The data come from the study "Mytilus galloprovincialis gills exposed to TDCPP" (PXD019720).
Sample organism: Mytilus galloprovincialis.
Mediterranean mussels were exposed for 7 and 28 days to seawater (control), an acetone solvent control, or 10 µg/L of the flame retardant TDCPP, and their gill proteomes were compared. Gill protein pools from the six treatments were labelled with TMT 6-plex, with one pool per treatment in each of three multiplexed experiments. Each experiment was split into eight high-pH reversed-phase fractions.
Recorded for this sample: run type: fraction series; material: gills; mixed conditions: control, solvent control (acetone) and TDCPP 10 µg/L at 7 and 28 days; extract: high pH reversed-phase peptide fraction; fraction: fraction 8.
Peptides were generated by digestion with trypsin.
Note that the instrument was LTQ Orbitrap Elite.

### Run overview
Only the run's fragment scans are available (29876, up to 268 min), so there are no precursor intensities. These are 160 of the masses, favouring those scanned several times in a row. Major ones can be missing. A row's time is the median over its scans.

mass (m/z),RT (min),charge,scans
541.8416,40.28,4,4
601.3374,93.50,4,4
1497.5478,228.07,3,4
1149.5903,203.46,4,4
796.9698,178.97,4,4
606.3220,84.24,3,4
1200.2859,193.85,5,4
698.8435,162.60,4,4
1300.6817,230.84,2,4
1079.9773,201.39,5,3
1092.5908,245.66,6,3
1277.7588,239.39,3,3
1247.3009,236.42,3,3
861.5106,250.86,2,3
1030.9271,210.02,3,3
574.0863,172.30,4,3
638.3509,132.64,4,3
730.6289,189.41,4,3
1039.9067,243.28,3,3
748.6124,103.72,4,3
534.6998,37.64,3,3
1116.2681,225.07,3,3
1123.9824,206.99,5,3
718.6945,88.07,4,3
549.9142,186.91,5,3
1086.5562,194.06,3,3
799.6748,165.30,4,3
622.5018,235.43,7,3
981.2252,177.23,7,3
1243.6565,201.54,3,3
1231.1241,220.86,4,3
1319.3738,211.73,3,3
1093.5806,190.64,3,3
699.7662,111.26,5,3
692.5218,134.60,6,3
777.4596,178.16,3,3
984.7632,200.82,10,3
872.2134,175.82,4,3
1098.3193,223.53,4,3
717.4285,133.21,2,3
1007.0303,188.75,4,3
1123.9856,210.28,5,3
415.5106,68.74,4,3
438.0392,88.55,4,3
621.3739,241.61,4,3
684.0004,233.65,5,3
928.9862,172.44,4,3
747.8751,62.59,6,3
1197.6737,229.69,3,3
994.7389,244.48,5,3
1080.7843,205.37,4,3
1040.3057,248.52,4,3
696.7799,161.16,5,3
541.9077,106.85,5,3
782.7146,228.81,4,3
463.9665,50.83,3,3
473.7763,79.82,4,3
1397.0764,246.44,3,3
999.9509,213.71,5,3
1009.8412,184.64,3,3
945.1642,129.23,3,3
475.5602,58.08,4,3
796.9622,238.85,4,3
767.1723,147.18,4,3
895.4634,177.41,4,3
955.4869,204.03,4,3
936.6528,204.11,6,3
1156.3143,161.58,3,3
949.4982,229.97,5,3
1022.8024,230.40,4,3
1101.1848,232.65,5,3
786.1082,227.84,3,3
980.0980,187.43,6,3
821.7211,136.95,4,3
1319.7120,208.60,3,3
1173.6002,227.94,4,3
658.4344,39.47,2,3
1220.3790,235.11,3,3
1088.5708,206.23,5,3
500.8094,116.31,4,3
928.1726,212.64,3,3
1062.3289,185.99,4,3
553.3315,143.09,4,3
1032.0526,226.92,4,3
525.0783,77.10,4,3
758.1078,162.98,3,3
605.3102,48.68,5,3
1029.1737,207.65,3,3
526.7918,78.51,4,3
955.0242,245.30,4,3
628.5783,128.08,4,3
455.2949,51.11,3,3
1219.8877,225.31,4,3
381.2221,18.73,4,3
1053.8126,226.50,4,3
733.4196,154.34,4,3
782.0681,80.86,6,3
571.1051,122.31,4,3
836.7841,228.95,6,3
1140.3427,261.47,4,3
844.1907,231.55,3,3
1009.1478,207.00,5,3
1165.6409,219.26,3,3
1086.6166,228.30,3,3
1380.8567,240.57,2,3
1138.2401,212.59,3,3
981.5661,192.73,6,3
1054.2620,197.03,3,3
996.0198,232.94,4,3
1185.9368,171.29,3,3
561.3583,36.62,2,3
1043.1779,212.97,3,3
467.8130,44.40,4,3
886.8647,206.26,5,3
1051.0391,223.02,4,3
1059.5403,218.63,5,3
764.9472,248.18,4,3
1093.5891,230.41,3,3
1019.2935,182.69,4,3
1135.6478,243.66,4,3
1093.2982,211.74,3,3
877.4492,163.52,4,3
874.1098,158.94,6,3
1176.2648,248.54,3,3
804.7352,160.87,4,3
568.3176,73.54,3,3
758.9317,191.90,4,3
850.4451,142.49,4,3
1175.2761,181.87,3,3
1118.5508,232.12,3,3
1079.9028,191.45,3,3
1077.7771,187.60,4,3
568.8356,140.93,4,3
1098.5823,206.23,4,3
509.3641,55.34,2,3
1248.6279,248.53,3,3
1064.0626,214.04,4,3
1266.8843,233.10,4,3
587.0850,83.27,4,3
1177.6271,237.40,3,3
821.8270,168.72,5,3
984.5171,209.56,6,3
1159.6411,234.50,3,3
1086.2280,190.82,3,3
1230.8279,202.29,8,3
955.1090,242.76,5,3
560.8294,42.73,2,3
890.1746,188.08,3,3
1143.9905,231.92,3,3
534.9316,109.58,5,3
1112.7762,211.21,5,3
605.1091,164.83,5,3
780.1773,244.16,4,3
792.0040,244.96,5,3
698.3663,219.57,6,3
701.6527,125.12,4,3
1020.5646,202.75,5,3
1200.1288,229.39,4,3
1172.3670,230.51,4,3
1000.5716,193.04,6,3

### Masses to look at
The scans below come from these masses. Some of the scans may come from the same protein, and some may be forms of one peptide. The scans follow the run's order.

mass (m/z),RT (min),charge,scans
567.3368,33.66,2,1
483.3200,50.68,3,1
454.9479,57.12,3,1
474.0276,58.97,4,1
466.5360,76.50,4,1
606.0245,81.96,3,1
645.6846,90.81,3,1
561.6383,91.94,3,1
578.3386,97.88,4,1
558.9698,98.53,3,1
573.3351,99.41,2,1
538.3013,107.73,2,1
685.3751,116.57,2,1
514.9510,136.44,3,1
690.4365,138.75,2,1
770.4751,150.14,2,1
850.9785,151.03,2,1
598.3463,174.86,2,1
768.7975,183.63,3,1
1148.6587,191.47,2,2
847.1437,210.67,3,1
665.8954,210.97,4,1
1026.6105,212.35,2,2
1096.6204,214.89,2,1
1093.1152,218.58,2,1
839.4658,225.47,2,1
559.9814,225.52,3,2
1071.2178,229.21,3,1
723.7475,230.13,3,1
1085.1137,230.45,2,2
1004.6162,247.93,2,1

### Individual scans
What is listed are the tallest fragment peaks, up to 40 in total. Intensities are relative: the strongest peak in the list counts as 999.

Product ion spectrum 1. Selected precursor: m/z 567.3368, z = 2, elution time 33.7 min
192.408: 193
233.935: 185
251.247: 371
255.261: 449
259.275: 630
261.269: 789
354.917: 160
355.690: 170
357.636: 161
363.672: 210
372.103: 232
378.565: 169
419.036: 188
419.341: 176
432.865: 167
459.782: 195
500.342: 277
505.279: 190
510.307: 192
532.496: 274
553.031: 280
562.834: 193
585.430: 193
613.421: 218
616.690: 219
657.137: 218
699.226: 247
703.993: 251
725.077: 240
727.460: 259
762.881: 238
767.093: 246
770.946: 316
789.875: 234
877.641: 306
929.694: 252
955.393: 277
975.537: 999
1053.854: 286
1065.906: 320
Peptide call: K(tmt)AAINMTR
Confidence: 0.30
Source protein: EF-hand domain-containing protein (MGAL_10B074860, A0A8B6GHU1), if the peptide is right
Fragment ions: 500.342 (b3) | 727.460 (b5) | 613.421 (b4) | 585.430 (a4)

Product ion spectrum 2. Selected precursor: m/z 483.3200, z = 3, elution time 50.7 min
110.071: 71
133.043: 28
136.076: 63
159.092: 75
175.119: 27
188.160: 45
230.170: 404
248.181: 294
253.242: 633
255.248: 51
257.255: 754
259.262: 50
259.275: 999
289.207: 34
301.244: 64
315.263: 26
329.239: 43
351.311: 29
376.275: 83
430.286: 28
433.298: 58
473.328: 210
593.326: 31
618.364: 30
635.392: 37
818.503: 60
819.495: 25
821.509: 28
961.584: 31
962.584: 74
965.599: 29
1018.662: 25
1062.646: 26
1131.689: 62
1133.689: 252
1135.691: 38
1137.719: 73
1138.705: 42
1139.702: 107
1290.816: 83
Peptide call: (tmt)-VTSTK(tmt)PK(tmt)
Confidence: 0.85
Source protein: Nesprin-1 (MGAL_10B092269, A0A8B6GHV0)
Fragment ions: 230.170 (tag ion) | 473.328 (y2) | 376.275 (y1) | 301.244 (a1) | 329.239 (b1) | 618.364 (b4) | 430.286 (b2) | 1018.662 (y5)

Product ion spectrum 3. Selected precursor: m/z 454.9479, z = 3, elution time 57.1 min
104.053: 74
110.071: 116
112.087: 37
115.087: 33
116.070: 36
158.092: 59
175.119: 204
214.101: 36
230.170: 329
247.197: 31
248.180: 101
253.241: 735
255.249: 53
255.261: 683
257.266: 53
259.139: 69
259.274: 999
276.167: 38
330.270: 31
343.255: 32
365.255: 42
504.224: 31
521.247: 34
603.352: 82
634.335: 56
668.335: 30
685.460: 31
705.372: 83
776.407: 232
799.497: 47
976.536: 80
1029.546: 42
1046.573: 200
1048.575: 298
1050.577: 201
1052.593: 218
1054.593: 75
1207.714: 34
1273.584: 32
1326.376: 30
Peptide call: (tmt)-K(tmt)AAINMTR
Confidence: 0.99
Source protein: EF-hand domain-containing protein (MGAL_10B074860, A0A8B6GHU1)
Fragment ions: 230.170 (tag ion) | 776.407 (y7) | 175.119 (y1) | 705.372 (y6) | 104.053 (Imm-M) | 259.139 (y2-NH3) | 158.092 (y1-NH3) | 634.335 (y5) | 365.255 (b3++) | 276.167 (y2) | 112.087 (Imm-R-NH3) | 521.247 (y4) | 504.224 (y4-NH3)

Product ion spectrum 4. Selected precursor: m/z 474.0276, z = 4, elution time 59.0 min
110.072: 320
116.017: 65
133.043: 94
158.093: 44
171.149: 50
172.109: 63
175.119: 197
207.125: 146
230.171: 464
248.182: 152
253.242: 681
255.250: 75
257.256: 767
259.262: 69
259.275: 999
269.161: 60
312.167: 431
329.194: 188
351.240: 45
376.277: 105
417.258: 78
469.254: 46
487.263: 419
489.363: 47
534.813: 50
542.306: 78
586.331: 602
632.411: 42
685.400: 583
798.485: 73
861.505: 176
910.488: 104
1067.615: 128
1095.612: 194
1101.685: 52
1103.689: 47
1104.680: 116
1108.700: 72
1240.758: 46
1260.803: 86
Peptide call: (tmt)-K(tmt)NC(cam)PHIVVGTPGR
Confidence: 0.99
Source protein: RNA helicase (MGAL_10B028600, A0A8B6HFM6)
Fragment ions: 586.331 (y6) | 685.400 (y7) | 230.171 (tag ion) | 312.167 (y3-NH3) | 487.263 (y5) | 110.072 (Imm-H) | 175.119 (y1) | 1095.612 (b5) | 329.194 (y3) | 861.505 (b3) | 1067.615 (a5) | 133.043 (Imm-C(cam)) | 798.485 (y8) | 469.254 (y5-H2O) | 351.240 (b2++) | 158.093 (y1-NH3)

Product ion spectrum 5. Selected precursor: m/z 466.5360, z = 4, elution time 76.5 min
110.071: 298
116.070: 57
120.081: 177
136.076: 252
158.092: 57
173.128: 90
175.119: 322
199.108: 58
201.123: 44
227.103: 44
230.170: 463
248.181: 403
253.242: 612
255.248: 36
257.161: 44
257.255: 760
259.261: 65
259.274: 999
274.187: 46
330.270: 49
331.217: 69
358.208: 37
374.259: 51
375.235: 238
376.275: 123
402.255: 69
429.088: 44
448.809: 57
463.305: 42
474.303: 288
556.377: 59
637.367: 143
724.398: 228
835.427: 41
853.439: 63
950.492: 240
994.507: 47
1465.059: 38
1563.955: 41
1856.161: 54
Peptide call: (tmt)-RLGK(tmt)PESYVTVR
Confidence: 0.99
Source protein: L-dopachrome isomerase (MGAL_10B024799, A0A8B6E3V3)
Fragment ions: 230.170 (tag ion) | 175.119 (y1) | 474.303 (y4) | 136.076 (Imm-Y) | 950.492 (y8) | 375.235 (y3) | 724.398 (y6) | 637.367 (y5) | 853.439 (y7) | 556.377 (b3) | 158.092 (y1-NH3) | 448.809 (b4-NH3++) | 274.187 (y2) | 257.161 (y2-NH3) | 835.427 (y7-H2O) | 358.208 (y3-NH3)

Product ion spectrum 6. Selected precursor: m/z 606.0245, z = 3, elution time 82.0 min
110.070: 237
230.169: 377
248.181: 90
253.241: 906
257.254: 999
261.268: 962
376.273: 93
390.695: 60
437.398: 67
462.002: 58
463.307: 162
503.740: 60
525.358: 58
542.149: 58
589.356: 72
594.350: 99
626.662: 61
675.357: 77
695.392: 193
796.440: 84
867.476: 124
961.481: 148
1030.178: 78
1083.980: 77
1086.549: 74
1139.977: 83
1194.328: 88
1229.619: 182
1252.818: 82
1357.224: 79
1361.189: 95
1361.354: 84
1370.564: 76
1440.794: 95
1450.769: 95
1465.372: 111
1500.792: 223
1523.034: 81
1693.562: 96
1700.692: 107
Peptide call: (tmt)-K(tmt)SQFATTMSK(tmt)
Confidence: 0.99
Source protein: non-specific serine/threonine protein kinase (MGAL_10B009719, A0A8B6DTD9)
Fragment ions: 230.169 (tag ion) | 695.392 (y4) | 1229.619 (y9) | 463.307 (y2) | 867.476 (y6) | 594.350 (y3) | 1440.794 (b9) | 376.273 (y1) | 796.440 (y5)

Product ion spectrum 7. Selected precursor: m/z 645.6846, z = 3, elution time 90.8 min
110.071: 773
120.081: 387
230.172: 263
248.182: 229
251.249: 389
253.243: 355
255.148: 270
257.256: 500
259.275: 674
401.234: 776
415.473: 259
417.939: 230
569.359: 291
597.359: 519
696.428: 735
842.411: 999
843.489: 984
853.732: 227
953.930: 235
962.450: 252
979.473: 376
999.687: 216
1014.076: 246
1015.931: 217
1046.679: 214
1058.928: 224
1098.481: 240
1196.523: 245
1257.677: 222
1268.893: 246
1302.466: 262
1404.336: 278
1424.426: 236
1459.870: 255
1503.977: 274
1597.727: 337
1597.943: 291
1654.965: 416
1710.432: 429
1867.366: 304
Peptide call: (tmt)-GNPVVFIHGGPGGGTSPR
Confidence: 0.90
Source protein: Proline iminopeptidase (MGAL_10B006652, A0A8B6FIV8)
Fragment ions: 842.411 (y10) | 843.489 (b6) | 401.234 (b2) | 110.071 (Imm-H) | 696.428 (b5) | 597.359 (b4) | 120.081 (Imm-F) | 979.473 (y11) | 569.359 (a4) | 255.148 (y2-NH3) | 230.172 (tag ion) | 962.450 (y11-NH3)

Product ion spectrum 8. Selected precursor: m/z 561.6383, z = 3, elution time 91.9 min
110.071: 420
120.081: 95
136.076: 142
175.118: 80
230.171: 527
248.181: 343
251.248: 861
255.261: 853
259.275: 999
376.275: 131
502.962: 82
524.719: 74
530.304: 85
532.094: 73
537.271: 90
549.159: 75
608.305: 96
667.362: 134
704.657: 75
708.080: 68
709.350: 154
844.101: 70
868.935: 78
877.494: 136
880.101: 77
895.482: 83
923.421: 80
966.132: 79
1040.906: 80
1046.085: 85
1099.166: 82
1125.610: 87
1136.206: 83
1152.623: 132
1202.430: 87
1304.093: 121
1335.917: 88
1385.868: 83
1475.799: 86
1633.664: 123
Peptide call: (tmt)-FC(cam)ATPPIHGNLAR
Confidence: 0.99
Source protein: Sorbitol dehydrogenase (MGAL_10B043814, A0A8B6C0Z1)
Fragment ions: 230.171 (tag ion) | 110.071 (Imm-H) | 709.350 (b4) | 877.494 (y8) | 667.362 (y6) | 608.305 (b3) | 120.081 (Imm-F) | 537.271 (b2) | 530.304 (y5) | 175.118 (y1)

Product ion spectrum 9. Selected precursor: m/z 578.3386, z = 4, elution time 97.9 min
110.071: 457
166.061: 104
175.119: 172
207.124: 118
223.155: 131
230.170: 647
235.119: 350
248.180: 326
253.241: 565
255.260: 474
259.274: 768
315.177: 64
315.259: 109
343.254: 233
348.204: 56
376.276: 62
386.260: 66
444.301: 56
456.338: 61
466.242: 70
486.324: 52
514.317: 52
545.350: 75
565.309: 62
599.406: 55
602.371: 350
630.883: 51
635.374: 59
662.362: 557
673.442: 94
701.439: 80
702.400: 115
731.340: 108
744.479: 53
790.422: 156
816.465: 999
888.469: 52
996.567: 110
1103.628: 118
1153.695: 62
Peptide call: (tmt)-ITTGVDPHIK(tmt)QPVYGAR
Confidence: 0.99
Source protein: EF-hand domain-containing protein (MGAL_10B074860, A0A8B6GHU1)
Fragment ions: 816.465 (b6) | 230.170 (tag ion) | 662.362 (y6) | 110.071 (Imm-H) | 602.371 (b4) | 235.119 (int PH) | 343.254 (b1) | 175.119 (y1) | 790.422 (y7) | 207.124 (int PH-CO) | 315.259 (a1) | 673.442 (a5) | 701.439 (b5) | 545.350 (b3) | 466.242 (y4) | 565.309 (y5) | 348.204 (int PHI) | 444.301 (b2) | 599.406 (int IK(tmt)Q) | 486.324 (int K(tmt)Q) | 630.883 (y9++)

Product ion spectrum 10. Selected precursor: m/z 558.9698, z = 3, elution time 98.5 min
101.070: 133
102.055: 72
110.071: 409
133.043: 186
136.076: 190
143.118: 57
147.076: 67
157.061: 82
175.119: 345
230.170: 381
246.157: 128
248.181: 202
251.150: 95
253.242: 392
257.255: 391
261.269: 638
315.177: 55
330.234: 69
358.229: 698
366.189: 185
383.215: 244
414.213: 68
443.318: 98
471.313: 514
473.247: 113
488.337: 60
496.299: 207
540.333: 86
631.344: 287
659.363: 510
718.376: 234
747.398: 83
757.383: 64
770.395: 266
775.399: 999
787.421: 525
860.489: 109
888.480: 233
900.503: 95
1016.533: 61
Peptide call: (tmt)-QIC(cam)SGLQYLHAR
Confidence: 0.99
Source protein: non-specific serine/threonine protein kinase (MGAL_10B009719, A0A8B6DTD9)
Fragment ions: 775.399 (b5) | 358.229 (b1) | 787.421 (y6) | 471.313 (b2) | 659.363 (y5) | 110.071 (Imm-H) | 230.170 (tag ion) | 175.119 (y1) | 631.344 (b3) | 770.395 (y6-NH3) | 383.215 (y3) | 718.376 (b4) | 888.480 (b6) | 496.299 (y4) | 136.076 (Imm-Y) | 133.043 (Imm-C(cam)) | 366.189 (y3-NH3) | 101.070 (Imm-Q) | 246.157 (y2) | 860.489 (a6) | 443.318 (a2) | 900.503 (y7) | 251.150 (int LH) | 747.398 (a5) | 330.234 (a1) | 414.213 (int YLH) | 757.383 (b5-H2O) | 1016.533 (b7)

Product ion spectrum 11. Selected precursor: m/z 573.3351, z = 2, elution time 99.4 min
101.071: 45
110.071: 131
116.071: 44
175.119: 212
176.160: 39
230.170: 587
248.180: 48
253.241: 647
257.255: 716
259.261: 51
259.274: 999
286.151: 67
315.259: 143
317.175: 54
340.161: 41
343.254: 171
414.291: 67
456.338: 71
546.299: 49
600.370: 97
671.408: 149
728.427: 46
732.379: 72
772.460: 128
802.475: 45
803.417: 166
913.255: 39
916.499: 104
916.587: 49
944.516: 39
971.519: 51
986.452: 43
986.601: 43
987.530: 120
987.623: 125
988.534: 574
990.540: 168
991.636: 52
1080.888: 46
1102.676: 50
Peptide call: (tmt)-LAWATAQR
Confidence: 0.99
Source protein: hydroxyacylglutathione hydrolase (MGAL_10B033463, A0A8B6E436)
Fragment ions: 230.170 (tag ion) | 175.119 (y1) | 343.254 (b1) | 803.417 (y7) | 671.408 (b4) | 315.259 (a1) | 772.460 (b5) | 600.370 (b3) | 732.379 (y6) | 414.291 (b2) | 286.151 (y2-NH3) | 546.299 (y5) | 101.071 (Imm-Q)

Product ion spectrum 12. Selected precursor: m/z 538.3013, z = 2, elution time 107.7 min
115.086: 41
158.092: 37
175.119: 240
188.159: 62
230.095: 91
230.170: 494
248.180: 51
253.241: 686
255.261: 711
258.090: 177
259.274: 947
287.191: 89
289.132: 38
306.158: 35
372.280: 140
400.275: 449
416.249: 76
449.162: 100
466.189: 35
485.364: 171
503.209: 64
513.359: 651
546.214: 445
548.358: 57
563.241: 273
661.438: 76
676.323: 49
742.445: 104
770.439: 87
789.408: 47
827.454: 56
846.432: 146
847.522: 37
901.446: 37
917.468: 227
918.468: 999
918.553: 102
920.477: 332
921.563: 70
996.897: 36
Peptide call: (tmt)-GLIPC(cam)MR
Confidence: 0.99
Source protein: EF-hand domain-containing protein (MGAL_10B074860, A0A8B6GHU1)
Fragment ions: 513.359 (b3) | 230.170 (tag ion) | 400.275 (b2) | 546.214 (y4-NH3) | 563.241 (y4) | 175.119 (y1) | 485.364 (a3) | 372.280 (a2) | 742.445 (a5) | 449.162 (y3-NH3) | 287.191 (b1) | 770.439 (b5) | 676.323 (y5) | 789.408 (y6) | 289.132 (y2-NH3) | 158.092 (y1-NH3) | 306.158 (y2) | 466.189 (y3)

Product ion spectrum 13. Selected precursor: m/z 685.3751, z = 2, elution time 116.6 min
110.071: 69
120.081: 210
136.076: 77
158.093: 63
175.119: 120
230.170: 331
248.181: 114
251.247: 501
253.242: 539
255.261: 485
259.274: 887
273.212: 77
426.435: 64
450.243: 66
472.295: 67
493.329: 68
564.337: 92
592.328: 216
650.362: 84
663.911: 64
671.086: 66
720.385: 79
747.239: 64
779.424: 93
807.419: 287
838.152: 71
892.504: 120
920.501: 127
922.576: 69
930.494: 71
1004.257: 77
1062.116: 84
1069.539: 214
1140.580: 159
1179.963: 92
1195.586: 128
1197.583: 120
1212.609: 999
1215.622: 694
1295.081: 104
Peptide call: (tmt)-ASGFQSLQFR
Confidence: 0.99
Source protein: Tryptophan 2,3-dioxygenase (MGAL_10B076364, A0A8B6BQB2)
Fragment ions: 230.170 (tag ion) | 807.419 (b6) | 592.328 (b4) | 1069.539 (y9) | 120.081 (Imm-F) | 920.501 (b7) | 175.119 (y1) | 892.504 (a7) | 779.424 (a6) | 564.337 (a4) | 650.362 (y5) | 720.385 (b5) | 273.212 (a1) | 450.243 (y3) | 158.093 (y1-NH3)

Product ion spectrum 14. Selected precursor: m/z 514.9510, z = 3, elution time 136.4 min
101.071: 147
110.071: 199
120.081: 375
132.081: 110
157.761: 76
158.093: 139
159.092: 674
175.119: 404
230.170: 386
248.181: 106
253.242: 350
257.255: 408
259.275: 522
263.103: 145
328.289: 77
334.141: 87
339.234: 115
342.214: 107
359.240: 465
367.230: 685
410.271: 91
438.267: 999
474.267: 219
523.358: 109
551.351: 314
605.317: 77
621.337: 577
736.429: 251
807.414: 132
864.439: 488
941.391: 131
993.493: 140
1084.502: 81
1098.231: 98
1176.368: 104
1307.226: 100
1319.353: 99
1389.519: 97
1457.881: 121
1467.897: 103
Peptide call: (tmt)-HAIQGWFDALR
Confidence: 0.99
Source protein: Dehydrogenase/reductase SDR family member 7 (MGAL_10B091512, A0A8B6GR12)
Fragment ions: 438.267 (b2) | 367.230 (b1) | 159.092 (Imm-W) | 621.337 (y5) | 864.439 (y7) | 359.240 (y3) | 175.119 (y1) | 230.170 (tag ion) | 120.081 (Imm-F) | 551.351 (b3) | 736.429 (b5) | 474.267 (y4) | 110.071 (Imm-H) | 101.071 (Imm-Q) | 263.103 (int FD) | 158.093 (y1-NH3) | 807.414 (y6) | 339.234 (a1) | 523.358 (a3) | 342.214 (y3-NH3) | 410.271 (a2) | 334.141 (int FDA)

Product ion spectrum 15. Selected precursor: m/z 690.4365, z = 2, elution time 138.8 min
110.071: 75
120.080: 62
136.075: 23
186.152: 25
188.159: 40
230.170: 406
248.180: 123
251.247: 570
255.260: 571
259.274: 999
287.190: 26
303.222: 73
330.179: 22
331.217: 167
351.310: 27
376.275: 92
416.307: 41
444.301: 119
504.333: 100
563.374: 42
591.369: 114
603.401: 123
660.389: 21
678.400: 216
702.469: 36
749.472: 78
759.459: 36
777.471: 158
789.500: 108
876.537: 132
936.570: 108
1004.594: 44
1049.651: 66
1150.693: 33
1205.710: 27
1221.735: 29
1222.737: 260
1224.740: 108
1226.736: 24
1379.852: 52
Peptide call: (tmt)-TLFSVVQK(tmt)
Confidence: 0.99
Source protein: Tryptophan 2,3-dioxygenase (MGAL_10B076364, A0A8B6BQB2)
Fragment ions: 230.170 (tag ion) | 678.400 (b4) | 331.217 (b1) | 777.471 (b5) | 876.537 (b6) | 603.401 (y3) | 444.301 (b2) | 591.369 (b3) | 936.570 (y6) | 789.500 (y5) | 504.333 (y2) | 376.275 (y1) | 749.472 (a5) | 303.222 (a1) | 1049.651 (y7) | 120.080 (Imm-F) | 1004.594 (b7) | 563.374 (a3) | 416.307 (a2) | 759.459 (b5-H2O) | 702.469 (y4) | 660.389 (b4-H2O)

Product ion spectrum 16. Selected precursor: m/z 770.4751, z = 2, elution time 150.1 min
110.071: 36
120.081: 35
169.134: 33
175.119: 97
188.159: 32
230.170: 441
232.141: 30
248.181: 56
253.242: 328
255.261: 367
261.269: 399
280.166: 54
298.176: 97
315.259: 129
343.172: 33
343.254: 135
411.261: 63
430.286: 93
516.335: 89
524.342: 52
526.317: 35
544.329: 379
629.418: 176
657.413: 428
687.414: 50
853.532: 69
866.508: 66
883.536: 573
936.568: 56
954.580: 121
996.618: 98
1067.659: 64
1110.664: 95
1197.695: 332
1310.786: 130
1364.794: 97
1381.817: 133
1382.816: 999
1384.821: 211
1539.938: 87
Peptide call: (tmt)-LSNIPVTIIQGR
Confidence: 0.99
Source protein: Proline iminopeptidase (MGAL_10B006652, A0A8B6FIV8)
Fragment ions: 883.536 (y8) | 230.170 (tag ion) | 657.413 (b4) | 544.329 (b3) | 1197.695 (y11) | 629.418 (a4) | 343.254 (b1) | 315.259 (a1) | 954.580 (b7) | 996.618 (y9) | 298.176 (int PVT) | 175.119 (y1) | 1110.664 (y10) | 430.286 (b2) | 516.335 (a3) | 1539.938 (prec) | 853.532 (b6) | 866.508 (y8-NH3) | 1067.659 (b8) | 411.261 (int IPVT) | 936.568 (b7-H2O) | 280.166 (int PVT-H2O) | 524.342 (int PVTII) | 687.414 (y6) | 526.317 (b3-H2O) | 343.172 (y3-NH3) | 232.141 (y2)

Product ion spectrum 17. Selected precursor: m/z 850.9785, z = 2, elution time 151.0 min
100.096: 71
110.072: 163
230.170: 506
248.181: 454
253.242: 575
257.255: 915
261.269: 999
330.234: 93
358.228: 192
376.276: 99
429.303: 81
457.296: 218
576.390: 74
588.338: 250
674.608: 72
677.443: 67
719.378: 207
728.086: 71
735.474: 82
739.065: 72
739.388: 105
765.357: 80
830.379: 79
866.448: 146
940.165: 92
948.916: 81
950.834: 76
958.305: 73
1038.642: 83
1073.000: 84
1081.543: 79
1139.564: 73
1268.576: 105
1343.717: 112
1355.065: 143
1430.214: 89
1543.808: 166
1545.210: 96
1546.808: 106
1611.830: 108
Peptide call: (tmt)-QVMMFSATLSK(tmt)
Confidence: 0.99
Source protein: RNA helicase (MGAL_10B028600, A0A8B6HFM6)
Fragment ions: 230.170 (tag ion) | 588.338 (b3) | 457.296 (b2) | 719.378 (b4) | 358.228 (b1) | 866.448 (b5) | 1343.717 (y10) | 376.276 (y1) | 330.234 (a1) | 429.303 (a2) | 576.390 (y3) | 677.443 (y4)

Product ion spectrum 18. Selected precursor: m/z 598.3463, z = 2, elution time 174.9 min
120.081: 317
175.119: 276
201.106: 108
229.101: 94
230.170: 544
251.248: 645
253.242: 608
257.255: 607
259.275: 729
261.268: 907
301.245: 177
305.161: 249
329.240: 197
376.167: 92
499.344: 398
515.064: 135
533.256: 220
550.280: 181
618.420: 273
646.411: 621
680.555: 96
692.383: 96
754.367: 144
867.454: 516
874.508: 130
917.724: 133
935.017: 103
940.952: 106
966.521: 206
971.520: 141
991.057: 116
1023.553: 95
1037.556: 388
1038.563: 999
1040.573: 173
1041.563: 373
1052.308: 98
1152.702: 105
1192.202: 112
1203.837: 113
Peptide call: (tmt)-VLGFPMFR
Confidence: 0.99
Source protein: non-specific serine/threonine protein kinase (MGAL_10B009719, A0A8B6DTD9)
Fragment ions: 646.411 (b4) | 230.170 (tag ion) | 867.454 (y7) | 499.344 (b3) | 120.081 (Imm-F) | 175.119 (y1) | 618.420 (a4) | 305.161 (y2-NH3) | 533.256 (y4-NH3) | 329.240 (b1) | 550.280 (y4) | 301.245 (a1) | 754.367 (y6) | 874.508 (b6) | 376.167 (int FPM)

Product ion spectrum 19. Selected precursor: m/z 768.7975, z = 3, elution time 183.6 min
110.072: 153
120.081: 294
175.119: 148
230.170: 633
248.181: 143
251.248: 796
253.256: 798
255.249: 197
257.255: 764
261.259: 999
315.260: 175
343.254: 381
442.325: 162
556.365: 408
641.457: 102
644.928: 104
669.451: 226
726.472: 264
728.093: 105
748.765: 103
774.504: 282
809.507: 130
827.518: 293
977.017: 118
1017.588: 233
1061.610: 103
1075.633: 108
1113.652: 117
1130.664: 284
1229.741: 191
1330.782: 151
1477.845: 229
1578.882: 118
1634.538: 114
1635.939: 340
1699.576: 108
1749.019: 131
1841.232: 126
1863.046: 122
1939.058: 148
Peptide call: (tmt)-LVNIGTFTVLQDK(tmt)LER
Confidence: 0.99
Source protein: Mitochondria-eating protein (MGAL_10B062351, A0A8B6E8G2)
Fragment ions: 230.170 (tag ion) | 556.365 (b3) | 343.254 (b1) | 1635.939 (y12) | 120.081 (Imm-F) | 827.518 (b6) | 1130.664 (y7) | 774.504 (y4) | 726.472 (b5) | 1017.588 (y6) | 1477.845 (y10) | 669.451 (b4) | 1229.741 (y8) | 315.260 (a1) | 442.325 (b2) | 1330.782 (y9) | 175.119 (y1) | 1749.019 (y13) | 809.507 (b6-H2O) | 1863.046 (y14) | 1578.882 (y11) | 1113.652 (y7-NH3) | 1075.633 (b8) | 641.457 (a4)

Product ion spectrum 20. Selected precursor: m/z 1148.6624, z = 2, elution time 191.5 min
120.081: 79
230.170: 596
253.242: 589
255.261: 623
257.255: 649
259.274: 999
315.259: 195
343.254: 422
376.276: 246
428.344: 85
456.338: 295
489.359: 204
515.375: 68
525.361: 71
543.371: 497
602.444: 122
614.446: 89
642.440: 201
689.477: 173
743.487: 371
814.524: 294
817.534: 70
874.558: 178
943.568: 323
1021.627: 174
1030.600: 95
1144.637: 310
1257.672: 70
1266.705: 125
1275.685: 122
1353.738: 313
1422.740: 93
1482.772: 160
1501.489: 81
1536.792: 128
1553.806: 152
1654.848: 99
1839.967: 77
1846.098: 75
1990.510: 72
Peptide call: (tmt)-LLSVTAESGGMFGGASIIK(tmt)
Confidence: 0.90
Source protein: Mitochondria-eating protein (MGAL_10B062351, A0A8B6E8G2)
Fragment ions: 230.170 (tag ion) | 543.371 (b3) | 343.254 (b1) | 743.487 (b5) | 943.568 (b7) | 1353.738 (y12) | 1144.637 (b10) | 456.338 (b2) | 814.524 (b6) | 376.276 (y1) | 489.359 (y2) | 642.440 (b4) | 315.259 (a1) | 874.558 (y7) | 1021.627 (y8) | 689.477 (y4) | 1482.772 (y13) | 1553.806 (y14) | 1536.792 (b14) | 1266.705 (y11) | 1275.685 (b11) | 602.444 (y3) | 1030.600 (b8) | 1422.740 (b12) | 614.446 (a4) | 428.344 (a2) | 120.081 (Imm-F) | 525.361 (b3-H2O) | 817.534 (y6) | 1257.672 (b11-H2O) | 515.375 (a3)

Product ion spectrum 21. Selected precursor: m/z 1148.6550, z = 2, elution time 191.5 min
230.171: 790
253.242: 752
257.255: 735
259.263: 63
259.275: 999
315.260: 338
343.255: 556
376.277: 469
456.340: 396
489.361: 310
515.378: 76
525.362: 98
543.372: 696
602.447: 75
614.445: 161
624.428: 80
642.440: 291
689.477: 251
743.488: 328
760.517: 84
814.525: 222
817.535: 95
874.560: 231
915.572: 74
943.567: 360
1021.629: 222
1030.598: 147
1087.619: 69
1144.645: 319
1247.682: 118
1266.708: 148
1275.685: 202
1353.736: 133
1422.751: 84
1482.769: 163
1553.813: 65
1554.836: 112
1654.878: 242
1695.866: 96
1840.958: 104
Same precursor as scan 20 and at about the same time. The peaks in common include that scan's y3, y4, y6, y7, y8, y11, y12 and y14.
Peptide call: (tmt)-LLSVTAESGGMFGGASIIK(tmt)
Confidence: 0.99
Source protein: Mitochondria-eating protein (MGAL_10B062351, A0A8B6E8G2)
Fragment ions: 230.171 (tag ion) | 543.372 (b3) | 343.255 (b1) | 376.277 (y1) | 456.340 (b2) | 943.567 (b7) | 315.260 (a1) | 743.488 (b5) | 1144.645 (b10) | 489.361 (y2) | 642.440 (b4) | 689.477 (y4) | 1654.878 (y15) | 874.560 (y7) | 1021.629 (y8) | 814.525 (b6) | 1275.685 (b11) | 614.445 (a4) | 1266.708 (y11) | 1030.598 (b8) | 1353.736 (y12) | 1247.682 (a11) | 1840.958 (y17) | 525.362 (b3-H2O) | 817.535 (y6) | 760.517 (y5) | 1422.751 (b12) | 624.428 (b4-H2O) | 515.378 (a3) | 602.447 (y3) | 915.572 (a7) | 1087.619 (b9) | 1553.813 (y14)

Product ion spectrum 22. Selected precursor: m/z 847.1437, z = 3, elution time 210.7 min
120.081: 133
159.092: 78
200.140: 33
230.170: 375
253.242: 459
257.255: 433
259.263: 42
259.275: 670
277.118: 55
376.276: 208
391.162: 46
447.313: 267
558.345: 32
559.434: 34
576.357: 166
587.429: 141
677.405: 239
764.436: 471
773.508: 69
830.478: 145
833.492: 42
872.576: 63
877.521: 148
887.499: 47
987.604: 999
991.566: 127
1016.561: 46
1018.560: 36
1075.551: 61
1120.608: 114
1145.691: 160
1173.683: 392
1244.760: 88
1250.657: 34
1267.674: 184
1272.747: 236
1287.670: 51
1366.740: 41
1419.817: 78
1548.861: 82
Peptide call: (tmt)-K(tmt)WVDWVFENLSTEAK(tmt)
Confidence: 0.99
Source protein: EF-hand domain-containing protein (MGAL_10B074860, A0A8B6GHU1)
Fragment ions: 987.604 (b4) | 764.436 (y5) | 1173.683 (b5) | 230.170 (tag ion) | 447.313 (y2) | 677.405 (y4) | 1272.747 (b6) | 376.276 (y1) | 1267.674 (y9) | 576.357 (y3) | 1145.691 (a5) | 877.521 (y6) | 587.429 (b1) | 120.081 (Imm-F) | 991.566 (y7) | 1120.608 (y8) | 1244.760 (a6) | 1548.861 (b8) | 1419.817 (b7) | 159.092 (Imm-W) | 773.508 (b2) | 872.576 (b3) | 277.118 (int FE) | 391.162 (int FEN) | 1366.740 (y10) | 559.434 (a1) | 1250.657 (y9-NH3) | 558.345 (y3-H2O)

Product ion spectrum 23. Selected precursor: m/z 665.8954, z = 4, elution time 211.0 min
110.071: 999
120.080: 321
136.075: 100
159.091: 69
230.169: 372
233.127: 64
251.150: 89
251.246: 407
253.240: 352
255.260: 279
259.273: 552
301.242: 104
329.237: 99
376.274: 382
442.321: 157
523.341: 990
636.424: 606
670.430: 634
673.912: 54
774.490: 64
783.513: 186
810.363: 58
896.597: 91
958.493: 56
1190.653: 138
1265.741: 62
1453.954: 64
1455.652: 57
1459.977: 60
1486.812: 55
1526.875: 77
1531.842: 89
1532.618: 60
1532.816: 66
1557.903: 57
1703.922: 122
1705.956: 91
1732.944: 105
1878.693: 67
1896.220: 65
Peptide call: (tmt)-VLLDILTERPYPTFHLFK(tmt)
Confidence: 0.90
Source protein: CARD domain-containing protein (MGAL_10B093816, A0A8B6BRD8)
Fragment ions: 110.071 (Imm-H) | 523.341 (y2) | 670.430 (b4) | 636.424 (y3) | 376.274 (y1) | 230.169 (tag ion) | 120.080 (Imm-F) | 783.513 (b5) | 442.321 (b2) | 301.242 (a1) | 136.075 (Imm-Y) | 329.237 (b1) | 896.597 (b6) | 251.150 (int HL)

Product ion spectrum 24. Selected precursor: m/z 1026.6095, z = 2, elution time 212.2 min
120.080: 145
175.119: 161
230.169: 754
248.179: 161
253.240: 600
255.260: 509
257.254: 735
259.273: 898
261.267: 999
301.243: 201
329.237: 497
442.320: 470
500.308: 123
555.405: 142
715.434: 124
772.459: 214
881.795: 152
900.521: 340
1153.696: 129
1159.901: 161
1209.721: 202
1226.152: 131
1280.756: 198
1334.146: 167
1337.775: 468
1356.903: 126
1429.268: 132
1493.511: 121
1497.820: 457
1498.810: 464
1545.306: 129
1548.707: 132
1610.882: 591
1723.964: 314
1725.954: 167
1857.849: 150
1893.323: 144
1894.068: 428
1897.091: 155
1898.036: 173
Peptide call: (tmt)-VLIC(cam)GAGPIGLVNVLTAR
Confidence: 0.99
Source protein: Sorbitol dehydrogenase (MGAL_10B043814, A0A8B6C0Z1)
Fragment ions: 230.169 (tag ion) | 1610.882 (y16) | 329.237 (b1) | 442.320 (b2) | 1337.775 (y14) | 1497.820 (y15) | 900.521 (b7) | 1723.964 (y17) | 772.459 (b5) | 1209.721 (y12) | 301.243 (a1) | 1280.756 (b11) | 175.119 (y1) | 555.405 (b3) | 715.434 (b4)

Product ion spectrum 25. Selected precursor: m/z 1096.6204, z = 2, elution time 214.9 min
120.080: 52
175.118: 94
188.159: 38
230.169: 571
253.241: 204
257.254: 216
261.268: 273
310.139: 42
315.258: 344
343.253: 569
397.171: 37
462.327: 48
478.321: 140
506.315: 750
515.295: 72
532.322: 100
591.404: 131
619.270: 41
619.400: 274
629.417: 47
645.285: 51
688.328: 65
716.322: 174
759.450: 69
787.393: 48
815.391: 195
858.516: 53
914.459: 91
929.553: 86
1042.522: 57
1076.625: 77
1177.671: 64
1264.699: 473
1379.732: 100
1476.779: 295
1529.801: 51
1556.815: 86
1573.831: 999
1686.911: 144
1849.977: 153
Peptide call: (tmt)-IYLPPDSTFAVVQPFIR
Confidence: 0.99
Source protein: Mitochondria-eating protein (MGAL_10B062351, A0A8B6E8G2)
Fragment ions: 1573.831 (y14) | 506.315 (b2) | 230.169 (tag ion) | 343.253 (b1) | 1264.699 (y11) | 315.258 (a1) | 1476.779 (y13) | 619.400 (b3) | 1849.977 (y16) | 1686.911 (y15) | 478.321 (a2) | 591.404 (a3) | 532.322 (y4) | 1379.732 (y12) | 175.118 (y1) | 929.553 (y8) | 1556.815 (y14-NH3) | 1076.625 (y9) | 515.295 (y4-NH3) | 759.450 (y6) | 1177.671 (y10) | 858.516 (y7) | 120.080 (Imm-F) | 645.285 (int PPDSTF) | 310.139 (int PPD) | 619.270 (int PDSTFA) | 397.171 (int PPDS)

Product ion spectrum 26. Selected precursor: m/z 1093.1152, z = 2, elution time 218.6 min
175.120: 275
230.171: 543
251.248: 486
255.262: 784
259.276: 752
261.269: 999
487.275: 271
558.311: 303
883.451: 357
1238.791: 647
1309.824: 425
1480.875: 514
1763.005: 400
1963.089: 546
Peptide call: (tmt)-EGAAM(ox)GNAPSIVTILNLIR
Confidence: 0.90
Source protein: EF-hand domain-containing protein (MGAL_10B074860, A0A8B6GHU1)
Fragment ions: 1238.791 (y11) | 230.171 (tag ion) | 1309.824 (y12) | 883.451 (b8-CH4SO) | 558.311 (b4) | 175.120 (y1) | 487.275 (b3)

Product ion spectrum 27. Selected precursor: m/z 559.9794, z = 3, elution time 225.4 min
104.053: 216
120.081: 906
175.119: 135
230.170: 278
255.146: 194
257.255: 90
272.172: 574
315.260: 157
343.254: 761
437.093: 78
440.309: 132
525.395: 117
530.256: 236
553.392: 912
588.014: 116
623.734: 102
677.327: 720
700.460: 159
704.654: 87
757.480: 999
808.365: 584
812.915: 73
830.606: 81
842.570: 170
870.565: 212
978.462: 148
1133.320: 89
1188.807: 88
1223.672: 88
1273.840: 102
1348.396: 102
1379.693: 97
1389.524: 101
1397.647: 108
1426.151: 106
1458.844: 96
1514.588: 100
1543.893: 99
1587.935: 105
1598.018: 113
Peptide call: (tmt)-LPLFGLMFEEPR
Confidence: 0.99
Source protein: EF-hand domain-containing protein (MGAL_10B074860, A0A8B6GHU1)
Fragment ions: 757.480 (b5) | 553.392 (b3) | 120.081 (Imm-F) | 343.254 (b1) | 677.327 (y5) | 808.365 (y6) | 272.172 (y2) | 230.170 (tag ion) | 530.256 (y4) | 104.053 (Imm-M) | 870.565 (b6) | 255.146 (y2-NH3) | 842.570 (a6) | 700.460 (b4) | 315.260 (a1) | 175.119 (y1) | 440.309 (b2) | 525.395 (a3)

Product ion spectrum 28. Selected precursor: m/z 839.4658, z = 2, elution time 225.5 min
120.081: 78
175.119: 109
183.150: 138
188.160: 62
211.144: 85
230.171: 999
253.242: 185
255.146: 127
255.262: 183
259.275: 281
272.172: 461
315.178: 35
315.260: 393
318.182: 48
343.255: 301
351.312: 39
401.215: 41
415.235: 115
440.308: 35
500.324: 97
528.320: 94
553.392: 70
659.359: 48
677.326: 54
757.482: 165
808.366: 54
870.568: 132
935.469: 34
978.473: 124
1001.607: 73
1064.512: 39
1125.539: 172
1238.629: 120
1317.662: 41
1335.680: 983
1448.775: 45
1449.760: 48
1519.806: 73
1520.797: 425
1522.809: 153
Same neutral mass as scan 27, in a different charge state and at about the same time. Shared peaks include scan 27's b2, b3, b5, b6, y1, y2, y5 and y6.
Peptide call: (tmt)-LPLFGLMFEEPR
Confidence: 0.99
Source protein: EF-hand domain-containing protein (MGAL_10B074860, A0A8B6GHU1)
Fragment ions: 230.171 (tag ion) | 1335.680 (y11) | 272.172 (y2) | 315.260 (a1) | 343.255 (b1) | 1125.539 (y9) | 757.482 (b5) | 183.150 (int PL-CO) | 870.568 (b6) | 255.146 (y2-NH3) | 978.473 (y8) | 1238.629 (y10) | 415.235 (int PLFG) | 175.119 (y1) | 528.320 (int PLFGL) | 211.144 (int PL) | 120.081 (Imm-F) | 1001.607 (b7) | 553.392 (b3) | 677.326 (y5) | 808.366 (y6) | 318.182 (int LFG) | 659.359 (int PLFGLM) | 1317.662 (y11-H2O) | 401.215 (y3) | 440.308 (b2)

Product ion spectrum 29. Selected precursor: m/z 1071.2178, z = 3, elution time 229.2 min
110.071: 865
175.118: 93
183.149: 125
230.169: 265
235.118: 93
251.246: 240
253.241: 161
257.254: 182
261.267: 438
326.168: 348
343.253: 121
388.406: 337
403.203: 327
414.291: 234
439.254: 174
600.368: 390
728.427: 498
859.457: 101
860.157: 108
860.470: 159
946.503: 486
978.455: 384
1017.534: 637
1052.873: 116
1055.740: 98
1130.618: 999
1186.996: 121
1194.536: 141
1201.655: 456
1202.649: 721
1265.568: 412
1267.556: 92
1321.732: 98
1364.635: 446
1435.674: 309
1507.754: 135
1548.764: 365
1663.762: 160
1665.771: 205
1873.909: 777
Peptide call: (tmt)-LAWQMSALAHPLDIAVATDAELFDNNR
Confidence: 0.99
Source protein: Mitochondria-eating protein (MGAL_10B062351, A0A8B6E8G2)
Fragment ions: 1130.618 (b8) | 110.071 (Imm-H) | 1873.909 (y17) | 1017.534 (b7) | 728.427 (b4) | 946.503 (b6) | 1201.655 (b9) | 1364.635 (y12) | 1265.568 (y11) | 600.368 (b3) | 978.455 (y8) | 1548.764 (y14) | 326.168 (int PLD) | 403.203 (y3) | 1435.674 (y13) | 230.169 (tag ion) | 414.291 (b2) | 439.254 (int PLDI) | 1194.536 (y10) | 343.253 (b1) | 859.457 (b5) | 175.118 (y1) | 235.118 (int HP)

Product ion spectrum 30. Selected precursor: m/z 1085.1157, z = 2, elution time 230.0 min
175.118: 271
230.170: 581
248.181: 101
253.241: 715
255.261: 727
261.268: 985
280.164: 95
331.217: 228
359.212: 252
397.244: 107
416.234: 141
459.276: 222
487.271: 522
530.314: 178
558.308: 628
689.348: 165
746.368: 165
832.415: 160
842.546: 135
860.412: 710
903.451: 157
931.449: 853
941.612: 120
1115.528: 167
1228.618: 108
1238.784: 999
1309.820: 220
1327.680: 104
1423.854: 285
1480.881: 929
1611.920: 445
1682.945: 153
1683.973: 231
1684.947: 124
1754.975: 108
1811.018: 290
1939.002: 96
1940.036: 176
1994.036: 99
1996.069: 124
Compared with scan 26, this peptide measures about 16.00 Da lighter. Recurring here: scan 26's b3, b4, y1, y11 and y12.
Peptide call: (tmt)-EGAAMGNAPSIVTILNLIR
Confidence: 0.99
Source protein: EF-hand domain-containing protein (MGAL_10B074860, A0A8B6GHU1)
Fragment ions: 1238.784 (y11) | 1480.881 (y14) | 931.449 (b8) | 860.412 (b7) | 558.308 (b4) | 230.170 (tag ion) | 487.271 (b3) | 1611.920 (y15) | 1811.018 (y18) | 1423.854 (y13) | 175.118 (y1) | 359.212 (b1) | 331.217 (a1) | 459.276 (a3) | 1309.820 (y12) | 530.314 (a4) | 1115.528 (b10) | 746.368 (b6) | 689.348 (b5) | 832.415 (a7) | 903.451 (a8) | 1682.945 (y16) | 416.234 (b2) | 842.546 (y7) | 941.612 (y8) | 1228.618 (b11) | 397.244 (int PSIV) | 1327.680 (b12)

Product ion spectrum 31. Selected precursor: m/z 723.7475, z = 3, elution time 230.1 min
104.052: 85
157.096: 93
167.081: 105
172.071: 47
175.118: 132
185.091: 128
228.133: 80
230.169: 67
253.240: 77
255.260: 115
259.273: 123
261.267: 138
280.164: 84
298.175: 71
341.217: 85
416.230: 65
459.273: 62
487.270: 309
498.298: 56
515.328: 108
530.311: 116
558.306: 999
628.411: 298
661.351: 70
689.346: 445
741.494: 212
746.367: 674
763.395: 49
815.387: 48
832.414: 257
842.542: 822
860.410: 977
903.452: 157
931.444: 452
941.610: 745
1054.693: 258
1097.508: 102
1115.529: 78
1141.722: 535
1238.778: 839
Same neutral mass as scan 30, in a different charge state and at about the same time. The peaks in common include that scan's b6, b7, b8, b10, y1, y7, y8 and y11.
Peptide call: (tmt)-EGAAMGNAPSIVTILNLIR
Confidence: 0.99
Source protein: EF-hand domain-containing protein (MGAL_10B074860, A0A8B6GHU1)
Fragment ions: 558.306 (b4) | 860.410 (b7) | 1238.778 (y11) | 842.542 (y7) | 941.610 (y8) | 746.367 (b6) | 1141.722 (y10) | 931.444 (b8) | 689.346 (b5) | 487.270 (b3) | 628.411 (y5) | 1054.693 (y9) | 832.414 (a7) | 741.494 (y6) | 903.452 (a8) | 175.118 (y1) | 185.091 (int PS) | 530.311 (a4) | 515.328 (y4) | 167.081 (int PS-H2O) | 157.096 (int PS-CO) | 341.217 (int ILN) | 104.052 (Imm-M) | 280.164 (int PSI-H2O) | 228.133 (int LN) | 1115.529 (b10) | 298.175 (int PSI) | 661.351 (a5) | 230.169 (tag ion) | 416.230 (b2) | 459.273 (a3) | 498.298 (y4-NH3) | 172.071 (int GN)

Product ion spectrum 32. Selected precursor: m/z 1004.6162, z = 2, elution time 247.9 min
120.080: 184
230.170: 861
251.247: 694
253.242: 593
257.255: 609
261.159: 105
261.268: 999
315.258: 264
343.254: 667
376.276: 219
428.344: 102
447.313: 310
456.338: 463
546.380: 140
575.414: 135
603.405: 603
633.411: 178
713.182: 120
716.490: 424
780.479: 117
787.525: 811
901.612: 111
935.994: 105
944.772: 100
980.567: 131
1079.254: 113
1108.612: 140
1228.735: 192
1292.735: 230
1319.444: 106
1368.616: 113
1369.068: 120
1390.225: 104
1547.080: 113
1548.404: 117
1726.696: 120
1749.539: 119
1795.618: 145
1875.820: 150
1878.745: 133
Peptide call: (tmt)-IIFLALQEAFSVAK(tmt)
Confidence: 0.99
Source protein: Mitochondria-eating protein (MGAL_10B062351, A0A8B6E8G2)
Fragment ions: 230.170 (tag ion) | 787.525 (b5) | 343.254 (b1) | 603.405 (b3) | 456.338 (b2) | 716.490 (b4) | 447.313 (y2) | 315.258 (a1) | 1292.735 (y10) | 376.276 (y1) | 1228.735 (b9) | 120.080 (Imm-F) | 633.411 (y4) | 546.380 (y3) | 1108.612 (y8) | 575.414 (a3) | 980.567 (y7) | 780.479 (y5) | 261.159 (int IF) | 428.344 (a2)

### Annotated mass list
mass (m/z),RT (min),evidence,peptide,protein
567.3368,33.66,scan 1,K(tmt)AAINMTR (only a guess),"EF-hand domain-containing protein (A0A8B6GHU1), if the peptide is right"
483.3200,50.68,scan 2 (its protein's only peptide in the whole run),(tmt)-VTSTK(tmt)PK(tmt),Nesprin-1 (A0A8B6GHV0) (rests on one peptide)
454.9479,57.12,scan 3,(tmt)-K(tmt)AAINMTR,EF-hand domain-containing protein (A0A8B6GHU1)
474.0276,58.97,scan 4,(tmt)-K(tmt)NC(cam)PHIVVGTPGR,RNA helicase (A0A8B6HFM6)
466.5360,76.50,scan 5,(tmt)-RLGK(tmt)PESYVTVR,L-dopachrome isomerase (A0A8B6E3V3)
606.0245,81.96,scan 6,(tmt)-K(tmt)SQFATTMSK(tmt),non-specific serine/threonine protein kinase (A0A8B6DTD9)
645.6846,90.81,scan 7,(tmt)-GNPVVFIHGGPGGGTSPR,Proline iminopeptidase (A0A8B6FIV8)
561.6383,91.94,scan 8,(tmt)-FC(cam)ATPPIHGNLAR,Sorbitol dehydrogenase (A0A8B6C0Z1)
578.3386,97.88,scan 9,(tmt)-ITTGVDPHIK(tmt)QPVYGAR,EF-hand domain-containing protein (A0A8B6GHU1)
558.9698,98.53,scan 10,(tmt)-QIC(cam)SGLQYLHAR,non-specific serine/threonine protein kinase (A0A8B6DTD9)
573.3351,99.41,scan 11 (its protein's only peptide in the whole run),(tmt)-LAWATAQR,hydroxyacylglutathione hydrolase (A0A8B6E436) (rests on one peptide)
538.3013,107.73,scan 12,(tmt)-GLIPC(cam)MR,EF-hand domain-containing protein (A0A8B6GHU1)
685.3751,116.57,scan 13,(tmt)-ASGFQSLQFR,"Tryptophan 2,3-dioxygenase (A0A8B6BQB2)"
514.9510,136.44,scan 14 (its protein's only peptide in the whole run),(tmt)-HAIQGWFDALR,Dehydrogenase/reductase SDR family member 7 (A0A8B6GR12) (rests on one peptide)
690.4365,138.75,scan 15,(tmt)-TLFSVVQK(tmt),"Tryptophan 2,3-dioxygenase (A0A8B6BQB2)"
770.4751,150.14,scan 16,(tmt)-LSNIPVTIIQGR,Proline iminopeptidase (A0A8B6FIV8)
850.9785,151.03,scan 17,(tmt)-QVMMFSATLSK(tmt),RNA helicase (A0A8B6HFM6)
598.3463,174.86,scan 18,(tmt)-VLGFPMFR,non-specific serine/threonine protein kinase (A0A8B6DTD9)
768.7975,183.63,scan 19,(tmt)-LVNIGTFTVLQDK(tmt)LER,Mitochondria-eating protein (A0A8B6E8G2)
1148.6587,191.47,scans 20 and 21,(tmt)-LLSVTAESGGMFGGASIIK(tmt),Mitochondria-eating protein (A0A8B6E8G2)
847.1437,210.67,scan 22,(tmt)-K(tmt)WVDWVFENLSTEAK(tmt),EF-hand domain-containing protein (A0A8B6GHU1)
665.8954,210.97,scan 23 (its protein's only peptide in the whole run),(tmt)-VLLDILTERPYPTFHLFK(tmt),CARD domain-containing protein (A0A8B6BRD8) (rests on one peptide)
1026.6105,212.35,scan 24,(tmt)-VLIC(cam)GAGPIGLVNVLTAR,Sorbitol dehydrogenase (A0A8B6C0Z1)
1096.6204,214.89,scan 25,(tmt)-IYLPPDSTFAVVQPFIR,Mitochondria-eating protein (A0A8B6E8G2)
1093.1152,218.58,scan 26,(tmt)-EGAAM(ox)GNAPSIVTILNLIR,EF-hand domain-containing protein (A0A8B6GHU1)
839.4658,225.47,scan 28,(tmt)-LPLFGLMFEEPR,EF-hand domain-containing protein (A0A8B6GHU1)
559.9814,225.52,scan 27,(tmt)-LPLFGLMFEEPR,EF-hand domain-containing protein (A0A8B6GHU1)
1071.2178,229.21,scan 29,(tmt)-LAWQMSALAHPLDIAVATDAELFDNNR,Mitochondria-eating protein (A0A8B6E8G2)
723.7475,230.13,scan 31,(tmt)-EGAAMGNAPSIVTILNLIR,EF-hand domain-containing protein (A0A8B6GHU1)
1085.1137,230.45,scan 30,(tmt)-EGAAMGNAPSIVTILNLIR,EF-hand domain-containing protein (A0A8B6GHU1)
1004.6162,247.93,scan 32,(tmt)-IIFLALQEAFSVAK(tmt),Mitochondria-eating protein (A0A8B6E8G2)

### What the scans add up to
- Scans 3, 9, 12, 22, 26, 27, 28, 30 and 31: 6 peptides of EF-hand domain-containing protein (MGAL_10B074860, A0A8B6GHU1). These scans cover residues 165-179, 208-219, 280-298, 315-339 and 545-551 of its 558 residues. Scan 1 may belong here too.
- Scans 4 and 17: 2 peptides of RNA helicase (MGAL_10B028600, A0A8B6HFM6). These scans cover residues 191-203 and 251-261 of its 455 residues.
- Scans 6, 10 and 18: 3 peptides of non-specific serine/threonine protein kinase (MGAL_10B009719, A0A8B6DTD9). These scans cover residues 118-129, 302-311 and 472-479 of its 536 residues.
- Scans 7 and 16: 2 peptides of Proline iminopeptidase (MGAL_10B006652, A0A8B6FIV8). These scans cover residues 37-54 and 256-267 of its 318 residues.
- Scans 8 and 24: 2 peptides of Sorbitol dehydrogenase (MGAL_10B043814, A0A8B6C0Z1). These scans cover residues 115-127 and 172-189 of its 195 residues.
- Scans 13 and 15: 2 peptides of Tryptophan 2,3-dioxygenase (MGAL_10B076364, A0A8B6BQB2). These scans cover residues 132-141 and 183-190 of its 345 residues.
- Scans 19, 20, 21, 25, 29 and 32: 5 peptides of Mitochondria-eating protein (MGAL_10B062351, A0A8B6E8G2). These scans cover residues 8-23, 57-75, 352-365, 423-439 and 444-470 of its 809 residues.